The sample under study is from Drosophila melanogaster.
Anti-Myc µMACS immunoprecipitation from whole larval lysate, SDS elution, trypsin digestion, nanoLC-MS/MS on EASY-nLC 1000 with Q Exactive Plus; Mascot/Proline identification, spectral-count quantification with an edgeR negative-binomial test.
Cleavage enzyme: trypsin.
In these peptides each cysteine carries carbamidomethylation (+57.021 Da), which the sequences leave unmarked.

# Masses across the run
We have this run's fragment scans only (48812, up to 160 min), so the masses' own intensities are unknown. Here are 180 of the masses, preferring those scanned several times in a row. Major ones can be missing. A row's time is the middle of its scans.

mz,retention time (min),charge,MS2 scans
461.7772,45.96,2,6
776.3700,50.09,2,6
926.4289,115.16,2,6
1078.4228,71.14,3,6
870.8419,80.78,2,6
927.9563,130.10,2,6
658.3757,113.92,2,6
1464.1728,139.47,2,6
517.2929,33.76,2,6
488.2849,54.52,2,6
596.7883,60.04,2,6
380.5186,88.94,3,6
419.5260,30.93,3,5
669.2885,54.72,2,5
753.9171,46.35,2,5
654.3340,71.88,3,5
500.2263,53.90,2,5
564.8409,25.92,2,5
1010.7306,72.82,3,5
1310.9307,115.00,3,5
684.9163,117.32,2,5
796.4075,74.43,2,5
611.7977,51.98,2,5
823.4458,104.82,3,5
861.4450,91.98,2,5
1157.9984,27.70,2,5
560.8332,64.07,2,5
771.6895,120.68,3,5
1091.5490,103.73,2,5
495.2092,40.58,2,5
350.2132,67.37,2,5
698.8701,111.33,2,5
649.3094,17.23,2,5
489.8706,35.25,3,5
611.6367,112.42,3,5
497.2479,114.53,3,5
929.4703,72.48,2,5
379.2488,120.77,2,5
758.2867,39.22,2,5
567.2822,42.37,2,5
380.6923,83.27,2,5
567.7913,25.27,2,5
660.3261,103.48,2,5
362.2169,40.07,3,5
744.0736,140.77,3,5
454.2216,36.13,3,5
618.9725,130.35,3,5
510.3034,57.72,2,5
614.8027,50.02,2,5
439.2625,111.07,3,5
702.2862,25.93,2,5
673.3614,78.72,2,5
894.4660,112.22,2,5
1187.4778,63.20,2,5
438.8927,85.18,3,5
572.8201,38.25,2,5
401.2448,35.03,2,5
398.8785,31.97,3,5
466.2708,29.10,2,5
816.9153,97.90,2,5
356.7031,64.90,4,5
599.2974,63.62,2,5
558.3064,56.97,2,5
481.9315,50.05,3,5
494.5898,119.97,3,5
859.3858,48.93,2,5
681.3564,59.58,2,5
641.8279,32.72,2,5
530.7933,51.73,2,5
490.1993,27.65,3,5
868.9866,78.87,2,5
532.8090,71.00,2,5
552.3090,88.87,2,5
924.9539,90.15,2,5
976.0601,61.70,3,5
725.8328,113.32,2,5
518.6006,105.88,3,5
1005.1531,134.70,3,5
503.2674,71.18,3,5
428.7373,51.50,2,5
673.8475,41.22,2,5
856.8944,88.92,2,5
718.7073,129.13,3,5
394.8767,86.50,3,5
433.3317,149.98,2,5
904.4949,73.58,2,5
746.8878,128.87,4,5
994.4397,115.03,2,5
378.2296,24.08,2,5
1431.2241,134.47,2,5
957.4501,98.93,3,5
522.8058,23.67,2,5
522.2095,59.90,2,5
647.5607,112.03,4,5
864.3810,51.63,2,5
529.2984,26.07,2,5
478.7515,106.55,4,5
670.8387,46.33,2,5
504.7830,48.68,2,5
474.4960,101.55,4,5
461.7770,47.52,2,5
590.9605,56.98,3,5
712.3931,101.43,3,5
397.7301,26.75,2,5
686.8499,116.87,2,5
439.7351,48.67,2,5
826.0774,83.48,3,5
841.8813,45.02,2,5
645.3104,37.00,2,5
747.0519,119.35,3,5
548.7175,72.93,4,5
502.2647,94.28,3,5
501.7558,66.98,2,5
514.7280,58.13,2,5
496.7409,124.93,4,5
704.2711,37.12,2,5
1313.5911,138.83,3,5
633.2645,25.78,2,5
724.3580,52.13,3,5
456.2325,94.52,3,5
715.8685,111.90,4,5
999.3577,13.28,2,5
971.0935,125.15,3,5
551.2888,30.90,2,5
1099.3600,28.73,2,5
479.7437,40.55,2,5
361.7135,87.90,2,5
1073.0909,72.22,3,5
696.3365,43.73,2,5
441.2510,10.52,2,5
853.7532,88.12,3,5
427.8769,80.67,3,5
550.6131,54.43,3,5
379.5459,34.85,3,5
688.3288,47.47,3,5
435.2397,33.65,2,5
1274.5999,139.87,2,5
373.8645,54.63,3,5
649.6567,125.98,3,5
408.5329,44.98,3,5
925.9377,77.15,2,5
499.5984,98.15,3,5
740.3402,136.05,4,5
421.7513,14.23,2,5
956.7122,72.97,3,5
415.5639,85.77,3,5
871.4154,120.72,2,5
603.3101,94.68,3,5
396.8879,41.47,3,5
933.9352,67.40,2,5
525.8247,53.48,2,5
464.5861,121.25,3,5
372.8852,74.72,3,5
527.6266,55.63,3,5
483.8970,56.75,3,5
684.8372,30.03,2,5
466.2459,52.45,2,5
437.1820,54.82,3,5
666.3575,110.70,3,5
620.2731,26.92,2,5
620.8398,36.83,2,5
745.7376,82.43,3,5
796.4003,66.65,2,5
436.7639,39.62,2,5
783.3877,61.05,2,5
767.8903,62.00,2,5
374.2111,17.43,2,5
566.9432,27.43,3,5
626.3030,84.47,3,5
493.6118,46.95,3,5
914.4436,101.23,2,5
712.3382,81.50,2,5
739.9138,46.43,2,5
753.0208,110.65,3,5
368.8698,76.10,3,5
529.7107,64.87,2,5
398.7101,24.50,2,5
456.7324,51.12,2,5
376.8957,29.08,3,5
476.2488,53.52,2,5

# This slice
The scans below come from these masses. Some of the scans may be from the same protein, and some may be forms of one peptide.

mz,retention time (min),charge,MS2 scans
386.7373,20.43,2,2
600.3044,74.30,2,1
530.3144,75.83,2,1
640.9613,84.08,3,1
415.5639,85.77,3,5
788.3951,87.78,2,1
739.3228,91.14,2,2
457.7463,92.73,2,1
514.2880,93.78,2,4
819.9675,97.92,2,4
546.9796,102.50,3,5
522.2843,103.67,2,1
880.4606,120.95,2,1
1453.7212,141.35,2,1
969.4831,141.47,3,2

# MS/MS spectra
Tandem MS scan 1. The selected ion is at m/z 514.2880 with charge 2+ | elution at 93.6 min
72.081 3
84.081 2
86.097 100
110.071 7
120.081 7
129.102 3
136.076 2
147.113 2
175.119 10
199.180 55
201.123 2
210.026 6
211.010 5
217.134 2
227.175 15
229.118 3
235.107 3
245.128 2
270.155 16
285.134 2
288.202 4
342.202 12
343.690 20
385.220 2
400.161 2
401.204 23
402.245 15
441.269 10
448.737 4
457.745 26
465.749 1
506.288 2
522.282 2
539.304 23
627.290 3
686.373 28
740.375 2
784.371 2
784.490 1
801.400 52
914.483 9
Matched peaks: 175.119 y1 +R, 288.202 y2 +I, 402.245 y3 +N, 539.304 y4 +H, 270.155 y4^2, 686.373 y5 +F, 343.690 y5^2, 801.400 y6 +D, 401.204 y6^2, 914.483 y7 +L, 457.745 y7^2, 227.175 b2 +LL, 342.202 b3 +D, 740.375 b6 +FHN, 385.220 y3-NH3, 522.282 y4-NH3, 784.371 y6-NH3, 448.737 y7-H2O^2, 199.180 a2, 201.123 int(LD-CO), 229.118 int(LD), 285.134 int(FH), 400.161 int(DFH), 86.097 Imm-L/I, 110.071 Imm-H, 120.081 Imm-F
Likeliest peptide: LLDFHNIR, probability 99%

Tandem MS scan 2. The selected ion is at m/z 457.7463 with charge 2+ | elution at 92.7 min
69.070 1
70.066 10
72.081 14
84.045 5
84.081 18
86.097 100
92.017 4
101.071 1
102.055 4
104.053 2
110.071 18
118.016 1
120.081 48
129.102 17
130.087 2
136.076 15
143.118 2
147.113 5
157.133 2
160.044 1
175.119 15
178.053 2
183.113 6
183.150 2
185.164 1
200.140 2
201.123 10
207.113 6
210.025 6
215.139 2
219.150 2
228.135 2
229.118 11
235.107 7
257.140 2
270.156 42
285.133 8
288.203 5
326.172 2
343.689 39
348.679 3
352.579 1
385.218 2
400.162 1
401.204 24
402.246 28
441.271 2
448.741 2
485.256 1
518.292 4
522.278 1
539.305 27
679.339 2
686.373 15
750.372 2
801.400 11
Relative to scan 1, this peptide measures about 113.08 Da lighter. The peaks in common include that scan's y2, y3, y4, y4^2, y5, y5^2, y6 and y6^2. Shifted by that mass: that scan's b3 to 229.118 (b2 here).
Matched peaks: 175.119 y1 +R, 288.203 y2 +I, 402.246 y3 +N, 539.305 y4 +H, 270.156 y4^2, 686.373 y5 +F, 343.689 y5^2, 801.400 y6 +D, 401.204 y6^2, 229.118 b2 +LD, 385.218 y3-NH3, 522.278 y4-NH3, 201.123 a2, 448.741 precursor-H2O^2, 200.140 int(NI-CO), 228.135 int(NI), 257.140 int(FH-CO), 285.133 int(FH), 400.162 int(DFH), 86.097 Imm-L/I, 110.071 Imm-H, 120.081 Imm-F
Likeliest peptide: LDFHNIR, probability 99%

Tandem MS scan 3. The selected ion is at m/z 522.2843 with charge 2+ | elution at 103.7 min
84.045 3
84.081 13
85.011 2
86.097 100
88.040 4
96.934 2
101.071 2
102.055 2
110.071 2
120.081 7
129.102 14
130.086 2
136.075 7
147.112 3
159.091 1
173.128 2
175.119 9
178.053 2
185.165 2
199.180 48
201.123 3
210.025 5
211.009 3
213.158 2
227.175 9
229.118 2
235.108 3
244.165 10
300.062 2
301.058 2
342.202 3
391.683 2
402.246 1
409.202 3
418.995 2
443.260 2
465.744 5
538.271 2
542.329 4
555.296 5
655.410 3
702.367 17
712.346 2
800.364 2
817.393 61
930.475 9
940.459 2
Against scan 1, the neutral mass is about 15.99 Da heavier. Recurring here: scan 1's b2, b3, y1 and y3. Moved by the same mass, divided by the ion's charge: that scan's y4 to 555.296, y5 to 702.367, y6 to 817.393, y6^2 to 409.202, y7 to 930.475.
Matched peaks: 175.119 y1 +R, 402.246 y3 +NI, 555.296 y4 +H[Oxidation], 702.367 y5 +F, 817.393 y6 +D, 409.202 y6^2, 930.475 y7 +L, 465.744 y7^2, 227.175 b2 +LL, 342.202 b3 +D, 538.271 y4-NH3, 800.364 y6-NH3, 199.180 a2, 201.123 int(LD-CO), 229.118 int(LD), 86.097 Imm-L/I, 88.040 Imm-D, 110.071 Imm-H, 120.081 Imm-F
Likeliest peptide: LLDFH[Oxidation]NIR, probability 90%

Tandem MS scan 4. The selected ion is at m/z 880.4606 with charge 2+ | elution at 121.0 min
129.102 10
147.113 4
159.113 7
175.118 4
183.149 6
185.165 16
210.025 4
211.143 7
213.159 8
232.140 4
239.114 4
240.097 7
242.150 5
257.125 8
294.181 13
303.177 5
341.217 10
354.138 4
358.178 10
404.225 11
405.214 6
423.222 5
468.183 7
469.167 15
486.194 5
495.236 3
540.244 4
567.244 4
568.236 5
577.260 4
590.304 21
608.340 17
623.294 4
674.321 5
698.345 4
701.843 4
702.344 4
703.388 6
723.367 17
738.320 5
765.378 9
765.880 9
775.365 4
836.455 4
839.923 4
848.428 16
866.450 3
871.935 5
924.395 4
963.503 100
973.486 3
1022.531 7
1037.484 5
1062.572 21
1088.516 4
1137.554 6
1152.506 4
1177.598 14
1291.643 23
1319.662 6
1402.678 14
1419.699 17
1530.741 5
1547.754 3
Matched peaks: 175.118 y1 +R, 232.140 y2 +G, 303.177 y3 +A, 404.225 y4 +T, 590.304 y5 +W, 703.388 y6 +I, 866.450 y7 +Y, 963.503 y8 +P, 1062.572 y9 +V, 1177.598 y10 +D, 1291.643 y11 +N, 1419.699 y12 +Q, 1547.754 y13 +Q, 213.159 b2 +VI, 341.217 b3 +Q, 698.345 b6 +QND, 1402.678 y12-NH3, 701.843 y12-NH3^2, 1530.741 y13-NH3, 765.378 y13-H2O^2, 185.165 a2, 242.150 int(IQ), 257.125 int(QQ), 486.194 int(QQND), 702.344 y12-NH3^2 iso1, 765.880 y13-H2O^2 iso1
Likeliest peptide: VIQQNDVPYIWTAGR, probability 99%

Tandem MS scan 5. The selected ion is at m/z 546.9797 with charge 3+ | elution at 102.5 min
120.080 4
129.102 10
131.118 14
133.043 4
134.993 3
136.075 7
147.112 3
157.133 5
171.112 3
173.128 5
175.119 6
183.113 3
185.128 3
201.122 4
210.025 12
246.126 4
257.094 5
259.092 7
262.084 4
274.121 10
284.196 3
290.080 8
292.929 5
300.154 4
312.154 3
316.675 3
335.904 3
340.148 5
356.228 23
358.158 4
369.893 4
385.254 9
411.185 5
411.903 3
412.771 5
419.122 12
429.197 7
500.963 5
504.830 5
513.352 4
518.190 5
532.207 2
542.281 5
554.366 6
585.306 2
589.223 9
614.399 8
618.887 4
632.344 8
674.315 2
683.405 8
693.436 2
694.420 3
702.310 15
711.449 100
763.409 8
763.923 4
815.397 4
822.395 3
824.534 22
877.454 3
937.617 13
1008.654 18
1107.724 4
Matched peaks: 175.119 y1 +R, 385.254 y3 +PL, 513.352 y4 +K, 614.399 y5 +T, 711.449 y6 +P, 356.228 y6^2, 824.534 y7 +I, 412.771 y7^2, 937.617 y8 +I, 1008.654 y9 +A, 504.830 y9^2, 1107.724 y10 +V, 554.366 y10^2, 618.887 y11^2 +E, 683.405 y12^2 +E, 274.121 b2 +IC, 532.207 b4 +EE, 702.310 b6 +VA, 815.397 b7 +I, 693.436 y6-H2O, 694.420 y6-NH3, 246.126 a2, 674.315 a6, 157.133 int(AI-CO), 171.112 int(VA), 185.128 int(AI), 259.092 int(EE), 262.084 int(CE-CO), 284.196 int(VAI), 290.080 int(CE), 300.154 int(EVA), 340.148 int(EEV-H2O), 358.158 int(EEV), 419.122 int(CEE), 429.197 int(EEVA), 518.190 int(CEEV), 133.043 Imm-C(cam)
Likeliest peptide: ICEEVAIIPTKPLR, probability 99%

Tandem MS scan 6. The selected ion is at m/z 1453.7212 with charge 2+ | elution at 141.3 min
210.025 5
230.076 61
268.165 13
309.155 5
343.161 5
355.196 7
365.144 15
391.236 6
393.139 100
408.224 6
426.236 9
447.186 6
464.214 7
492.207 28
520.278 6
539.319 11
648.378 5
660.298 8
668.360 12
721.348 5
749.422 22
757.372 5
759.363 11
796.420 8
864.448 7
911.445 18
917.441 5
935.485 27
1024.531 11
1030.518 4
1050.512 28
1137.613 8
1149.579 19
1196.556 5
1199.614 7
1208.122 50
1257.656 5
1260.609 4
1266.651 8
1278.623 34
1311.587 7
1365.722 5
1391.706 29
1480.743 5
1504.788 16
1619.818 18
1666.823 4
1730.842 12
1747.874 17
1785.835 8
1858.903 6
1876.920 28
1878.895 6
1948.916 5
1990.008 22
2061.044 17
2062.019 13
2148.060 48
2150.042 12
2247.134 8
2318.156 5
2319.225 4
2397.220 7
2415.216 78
Matched peaks: 391.236 y3 +MLK, 520.278 y4 +E, 648.378 y5 +K, 749.422 y6 +T, 864.448 y7 +D, 935.485 y8 +A, 1050.512 y9 +D, 1149.579 y10 +V, 1278.623 y11 +E, 1391.706 y12 +I, 1504.788 y13 +I, 1619.818 y14 +D, 1747.874 y15 +Q, 1876.920 y16 +E, 1990.008 y17 +L, 2061.044 y18 +A, 2148.060 y19 +S, 2247.134 y20 +V, 2318.156 y21 +A, 2415.216 y22 +P, 1208.122 y22^2, 1257.656 y23^2 +V, 230.076 b2 +DN, 393.139 b3 +Y, 492.207 b4 +V, 660.298 b6 +PA, 759.363 b7 +V, 917.441 b9 +SA, 1030.518 b10 +L, 1260.609 y11-H2O, 1730.842 y15-NH3, 1858.903 y16-H2O, 2397.220 y22-H2O, 1199.614 y22-NH3^2, 365.144 a3, 464.214 a4, 268.165 int(VPA), 355.196 int(PAVS), 426.236 int(PAVSA), 539.319 int(PAVSAL)
Likeliest peptide: DNYVPAVSALEQDIIEVDADTKEMLK, probability 99%

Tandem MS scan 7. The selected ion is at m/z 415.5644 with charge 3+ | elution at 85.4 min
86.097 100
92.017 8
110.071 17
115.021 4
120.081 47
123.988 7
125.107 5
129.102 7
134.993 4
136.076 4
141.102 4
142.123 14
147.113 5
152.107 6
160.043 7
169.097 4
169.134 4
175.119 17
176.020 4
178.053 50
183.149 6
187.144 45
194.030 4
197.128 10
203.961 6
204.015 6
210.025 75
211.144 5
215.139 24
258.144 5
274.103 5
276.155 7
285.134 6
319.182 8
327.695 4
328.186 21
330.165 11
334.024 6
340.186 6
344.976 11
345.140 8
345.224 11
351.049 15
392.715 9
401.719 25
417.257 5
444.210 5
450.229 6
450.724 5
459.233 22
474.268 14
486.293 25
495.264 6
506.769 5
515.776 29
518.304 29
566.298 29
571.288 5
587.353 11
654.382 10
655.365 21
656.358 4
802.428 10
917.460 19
Matched peaks: 175.119 y1 +R, 417.257 y3 +NK, 518.304 y4 +T, 655.365 y5 +H, 328.186 y5^2, 802.428 y6 +F, 401.719 y6^2, 917.460 y7 +D, 459.233 y7^2, 515.776 y8^2 +L, 566.298 y9^2 +T, 215.139 b2 +LT, 319.182 y5-H2O^2, 392.715 y6-H2O^2, 450.229 y7-H2O^2, 450.724 y7-NH3^2, 506.769 y8-H2O^2, 197.128 b2-H2O, 187.144 a2, 285.134 int(FH), 330.165 int(TLD), 86.097 Imm-L/I, 110.071 Imm-H, 120.081 Imm-F
Likeliest peptide: LTLDFHTNKR, probability 99%

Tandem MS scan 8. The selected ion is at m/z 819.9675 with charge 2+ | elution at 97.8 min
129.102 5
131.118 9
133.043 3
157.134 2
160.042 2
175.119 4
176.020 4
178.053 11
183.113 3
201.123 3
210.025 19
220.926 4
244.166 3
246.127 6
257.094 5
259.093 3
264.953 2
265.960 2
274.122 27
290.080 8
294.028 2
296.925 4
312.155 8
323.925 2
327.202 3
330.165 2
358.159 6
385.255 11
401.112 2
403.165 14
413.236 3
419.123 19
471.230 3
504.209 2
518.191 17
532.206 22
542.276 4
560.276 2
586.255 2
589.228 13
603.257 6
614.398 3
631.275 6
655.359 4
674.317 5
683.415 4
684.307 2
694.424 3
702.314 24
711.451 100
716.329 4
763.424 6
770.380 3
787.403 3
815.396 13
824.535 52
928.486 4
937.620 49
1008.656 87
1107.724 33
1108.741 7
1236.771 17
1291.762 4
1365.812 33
Same neutral mass as scan 5, at another charge, but 5 min earlier. Recurring here: that scan's y3, y5, y6, y7, y8, y9, y10 and y12^2.
Matched peaks: 175.119 y1 +R, 385.255 y3 +PL, 614.398 y5 +TK, 711.451 y6 +P, 824.535 y7 +I, 937.620 y8 +I, 1008.656 y9 +A, 1107.724 y10 +V, 1236.771 y11 +E, 1365.812 y12 +E, 683.415 y12^2, 763.424 y13^2 +C, 274.122 b2 +IC, 403.165 b3 +E, 532.206 b4 +E, 631.275 b5 +V, 702.314 b6 +A, 815.396 b7 +I, 928.486 b8 +I, 694.424 y6-NH3, 684.307 b6-H2O, 246.127 a2, 504.209 a4, 674.317 a6, 787.403 a7, 259.093 int(EE), 290.080 int(CE), 327.202 int(PTK), 358.159 int(EEV), 401.112 int(CEE-H2O), 413.236 int(EVAI), 419.123 int(CEE), 518.191 int(CEEV), 133.043 Imm-C(cam)
Likeliest peptide: ICEEVAIIPTKPLR, probability 99%

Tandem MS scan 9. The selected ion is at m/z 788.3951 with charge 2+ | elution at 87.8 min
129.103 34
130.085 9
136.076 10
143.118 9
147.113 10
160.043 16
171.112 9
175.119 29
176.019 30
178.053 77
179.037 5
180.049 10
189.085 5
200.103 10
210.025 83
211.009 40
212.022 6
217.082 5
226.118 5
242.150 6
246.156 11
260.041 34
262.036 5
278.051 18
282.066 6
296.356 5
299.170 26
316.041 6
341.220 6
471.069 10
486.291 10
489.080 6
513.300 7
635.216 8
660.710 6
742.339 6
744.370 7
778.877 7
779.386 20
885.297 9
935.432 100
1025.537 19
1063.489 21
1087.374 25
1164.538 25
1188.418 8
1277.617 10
Matched peaks: 175.119 y1 +R, 935.432 y8, 1063.489 y9 +Q, 1164.538 y10 +T, 1277.617 y11 +L, 171.112 b2 +GL, 299.170 b3 +Q, 513.300 b5 +LT, 143.118 a2, 779.386 precursor-H2O^2
Likeliest peptide: GLQLTQP[Oxidation]NTNNFGR, probability 35%

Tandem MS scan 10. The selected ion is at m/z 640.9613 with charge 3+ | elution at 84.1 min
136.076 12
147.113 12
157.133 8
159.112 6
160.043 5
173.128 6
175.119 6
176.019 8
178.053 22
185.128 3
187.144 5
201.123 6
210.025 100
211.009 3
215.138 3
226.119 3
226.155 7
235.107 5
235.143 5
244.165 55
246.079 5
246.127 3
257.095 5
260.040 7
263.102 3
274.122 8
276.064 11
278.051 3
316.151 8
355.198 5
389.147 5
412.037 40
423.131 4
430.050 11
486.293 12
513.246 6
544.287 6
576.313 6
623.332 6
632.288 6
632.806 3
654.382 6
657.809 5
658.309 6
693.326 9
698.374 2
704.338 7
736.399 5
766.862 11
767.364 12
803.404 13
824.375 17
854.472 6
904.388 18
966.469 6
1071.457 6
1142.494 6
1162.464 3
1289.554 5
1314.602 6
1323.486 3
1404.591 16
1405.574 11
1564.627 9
Matched peaks: 147.113 y1 +K, 244.165 y2 +P, 486.293 y4 +LE, 698.374 y6 +PD, 854.472 y7 +R, 1314.602 y11, 657.809 y11^2, 693.326 y12^2 +A, 766.862 y13^2 +F, 824.375 y14^2 +D, 904.388 y15^2 +C, 274.122 b2 +IC, 389.147 b3 +D, 226.155 y2-H2O, 355.198 y3-H2O, 246.127 a2, 423.131 int(CDF), 658.309 y11^2 iso1, 767.364 y13^2 iso1
Likeliest peptide: ICDFAGCENRPDLEPK, probability 90%

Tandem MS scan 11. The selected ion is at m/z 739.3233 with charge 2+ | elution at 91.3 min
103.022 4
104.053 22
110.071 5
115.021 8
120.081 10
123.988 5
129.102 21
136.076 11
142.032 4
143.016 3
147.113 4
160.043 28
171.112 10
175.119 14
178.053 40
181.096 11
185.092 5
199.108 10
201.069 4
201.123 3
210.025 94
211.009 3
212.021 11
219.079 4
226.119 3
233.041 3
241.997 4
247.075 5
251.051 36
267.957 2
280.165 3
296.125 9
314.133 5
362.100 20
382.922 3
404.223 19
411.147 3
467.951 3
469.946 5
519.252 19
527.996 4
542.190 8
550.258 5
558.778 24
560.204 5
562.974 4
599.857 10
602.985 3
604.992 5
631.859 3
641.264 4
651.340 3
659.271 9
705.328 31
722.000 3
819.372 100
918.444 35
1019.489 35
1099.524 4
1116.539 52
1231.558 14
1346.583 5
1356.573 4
Matched peaks: 175.119 y1 +R, 404.223 y3 +QT, 519.252 y4 +D, 705.328 y5 +W, 819.372 y6 +N, 918.444 y7 +V, 1019.489 y8 +T, 1116.539 y9 +P, 558.778 y9^2, 1231.558 y10 +D, 1346.583 y11 +D, 247.075 b2 +MD, 362.100 b3 +D, 560.204 b5 +PT, 659.271 b6 +V, 1099.524 y9-NH3, 550.258 y9-NH3^2, 542.190 b5-H2O, 641.264 b6-H2O, 219.079 a2, 171.112 int(PT-CO), 181.096 int(PT-H2O), 199.108 int(PT), 201.123 int(TV), 296.125 int(DPT-H2O), 314.133 int(DPT), 104.053 Imm-M
Likeliest peptide: MDDPTVNWDQTR, probability 99%

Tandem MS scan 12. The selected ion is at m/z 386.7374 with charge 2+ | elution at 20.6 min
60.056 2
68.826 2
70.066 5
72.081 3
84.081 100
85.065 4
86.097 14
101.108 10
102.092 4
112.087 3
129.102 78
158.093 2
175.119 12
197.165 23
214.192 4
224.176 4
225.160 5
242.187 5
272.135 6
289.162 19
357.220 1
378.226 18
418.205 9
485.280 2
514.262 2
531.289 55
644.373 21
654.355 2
Matched peaks: -
Likeliest peptide: not identified

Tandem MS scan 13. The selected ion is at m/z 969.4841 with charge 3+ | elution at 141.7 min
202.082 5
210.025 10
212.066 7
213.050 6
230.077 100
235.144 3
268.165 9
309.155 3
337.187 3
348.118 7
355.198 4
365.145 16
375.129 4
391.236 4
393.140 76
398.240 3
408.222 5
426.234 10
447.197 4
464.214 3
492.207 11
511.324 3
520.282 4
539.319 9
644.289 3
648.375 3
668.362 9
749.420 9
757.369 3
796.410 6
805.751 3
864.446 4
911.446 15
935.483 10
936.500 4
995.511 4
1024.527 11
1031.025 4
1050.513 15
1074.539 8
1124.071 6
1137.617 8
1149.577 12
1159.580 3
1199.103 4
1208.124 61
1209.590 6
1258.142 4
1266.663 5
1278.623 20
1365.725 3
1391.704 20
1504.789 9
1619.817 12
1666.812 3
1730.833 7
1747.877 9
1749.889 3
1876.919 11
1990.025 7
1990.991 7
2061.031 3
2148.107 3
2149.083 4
The same neutral mass as scan 6, in a different charge state and at about the same time. The peaks in common include scan 6's y12, y13, y14, y15, y16, y17, y18 and y22^2.
Matched peaks: 391.236 y3 +MLK, 520.282 y4 +E, 648.375 y5 +K, 749.420 y6 +T, 864.446 y7 +D, 935.483 y8 +A, 1050.513 y9 +D, 1149.577 y10 +V, 1278.623 y11 +E, 1391.704 y12 +I, 1504.789 y13 +I, 1619.817 y14 +D, 1747.877 y15 +Q, 1876.919 y16 +E, 1990.025 y17 +L, 995.511 y17^2, 2061.031 y18 +A, 1031.025 y18^2, 1074.539 y19^2 +S, 1124.071 y20^2 +V, 1208.124 y22^2 +PA, 230.077 b2 +DN, 393.140 b3 +Y, 492.207 b4 +V, 1730.833 y15-NH3, 1199.103 y22-H2O^2, 212.066 b2-H2O, 213.050 b2-NH3, 375.129 b3-H2O, 202.082 a2, 365.145 a3, 464.214 a4, 268.165 int(VPA), 355.198 int(PAVS), 426.234 int(PAVSA), 539.319 int(PAVSAL)
Likeliest peptide: DNYVPAVSALEQDIIEVDADTKEMLK, probability 99%

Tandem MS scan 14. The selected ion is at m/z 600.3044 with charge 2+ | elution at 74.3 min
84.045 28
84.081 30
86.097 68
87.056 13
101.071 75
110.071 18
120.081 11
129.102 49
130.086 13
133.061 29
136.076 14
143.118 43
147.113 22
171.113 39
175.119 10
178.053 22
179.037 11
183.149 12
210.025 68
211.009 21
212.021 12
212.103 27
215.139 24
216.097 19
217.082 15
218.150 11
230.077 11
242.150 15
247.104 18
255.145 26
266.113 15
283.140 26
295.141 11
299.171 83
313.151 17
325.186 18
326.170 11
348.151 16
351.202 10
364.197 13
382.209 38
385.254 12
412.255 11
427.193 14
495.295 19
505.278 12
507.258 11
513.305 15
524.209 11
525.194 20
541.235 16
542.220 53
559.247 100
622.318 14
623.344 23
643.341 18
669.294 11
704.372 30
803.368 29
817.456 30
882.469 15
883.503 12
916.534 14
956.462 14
Matched peaks: 133.061 y1 +N, 247.104 y2 +N, 348.151 y3 +T, 559.247 y5 +PN, 171.113 b2 +GL, 299.171 b3 +Q, 412.255 b4 +L, 513.305 b5 +T, 230.077 y2-NH3, 541.235 y5-H2O, 542.220 y5-NH3, 669.294 y6-H2O, 495.295 b5-H2O, 143.118 a2, 295.141 int(PNT-H2O), 313.151 int(PNT), 427.193 int(PNTN), 84.045 Imm-Q-NH3, 86.097 Imm-L/I, 87.056 Imm-N, 101.071 Imm-Q
Likeliest peptide: GLQLTQPNTNN, probability 99%

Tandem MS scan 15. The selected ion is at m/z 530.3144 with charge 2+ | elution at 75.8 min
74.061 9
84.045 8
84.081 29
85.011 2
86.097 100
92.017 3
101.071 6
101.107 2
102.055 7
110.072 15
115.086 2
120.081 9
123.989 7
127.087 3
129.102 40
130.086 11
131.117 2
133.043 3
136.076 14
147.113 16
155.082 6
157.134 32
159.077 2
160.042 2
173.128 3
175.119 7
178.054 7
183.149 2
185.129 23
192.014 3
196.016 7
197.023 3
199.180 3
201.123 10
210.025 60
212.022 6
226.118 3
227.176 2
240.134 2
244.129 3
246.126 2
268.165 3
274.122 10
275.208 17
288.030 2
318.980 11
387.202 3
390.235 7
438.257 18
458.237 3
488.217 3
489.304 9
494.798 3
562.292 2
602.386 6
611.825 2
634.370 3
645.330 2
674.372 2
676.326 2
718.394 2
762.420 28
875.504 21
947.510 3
Matched peaks: 147.113 y1 +K, 275.208 y2 +K, 390.235 y3 +D, 489.304 y4 +V, 602.386 y5 +L, 762.420 y6 +C, 875.504 y7 +I, 438.257 y7^2, 494.798 y8^2 +L, 185.129 b2 +AL, 129.102 y1-H2O, 130.086 y1-NH3, 157.134 a2, 199.180 int(LI-CO), 227.176 int(LI), 244.129 int(DK), 246.126 int(IC-CO), 274.122 int(IC), 488.217 int(CLVD), 84.081 Imm-K-NH3, 86.097 Imm-L/I, 101.107 Imm-K, 133.043 Imm-C(cam)
Likeliest peptide: ALICLVDKK, probability 99%

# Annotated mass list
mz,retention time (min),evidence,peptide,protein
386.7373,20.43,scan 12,unknown,-
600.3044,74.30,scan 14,GLQLTQPNTNN,RpS17
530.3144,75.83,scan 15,ALICLVDKK,eRF3
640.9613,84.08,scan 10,ICDFAGCENRPDLEPK,slf
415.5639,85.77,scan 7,LTLDFHTNKR,RpS17
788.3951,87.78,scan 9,GLQLTQP[Oxidation]NTNNFGR (only a guess),"RpS17, if the peptide is right"
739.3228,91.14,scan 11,MDDPTVNWDQTR,eRF3
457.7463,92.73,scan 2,LDFHNIR,RpS17
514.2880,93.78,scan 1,LLDFHNIR,RpS17
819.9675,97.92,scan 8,ICEEVAIIPTKPLR,RpS17
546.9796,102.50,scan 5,ICEEVAIIPTKPLR,RpS17
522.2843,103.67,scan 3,LLDFH[Oxidation]NIR,RpS17
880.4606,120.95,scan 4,VIQQNDVPYIWTAGR,slf
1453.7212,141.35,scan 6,DNYVPAVSALEQDIIEVDADTKEMLK,RpS17
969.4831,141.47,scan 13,DNYVPAVSALEQDIIEVDADTKEMLK,RpS17

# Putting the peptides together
- Scans 1, 2, 3, 5, 6, 7, 8, 13 and 14: 6 peptides of Small ribosomal subunit protein eS17 (RpS17, P17704). These scans cover residues 24-47 and 82-126 of its 131 residues. Scan 9 may belong here too.
- Scans 4 and 10: 2 peptides of HL04814p (slf, Q8SZK9). These scans cover residues 101-131 of its 231 residues.
- Scans 11 and 15: 2 peptides of Elongation factor 1 alpha-like factor (eRF3, P91944). These scans cover residues 343-354 and 550-558 of its 619 residues.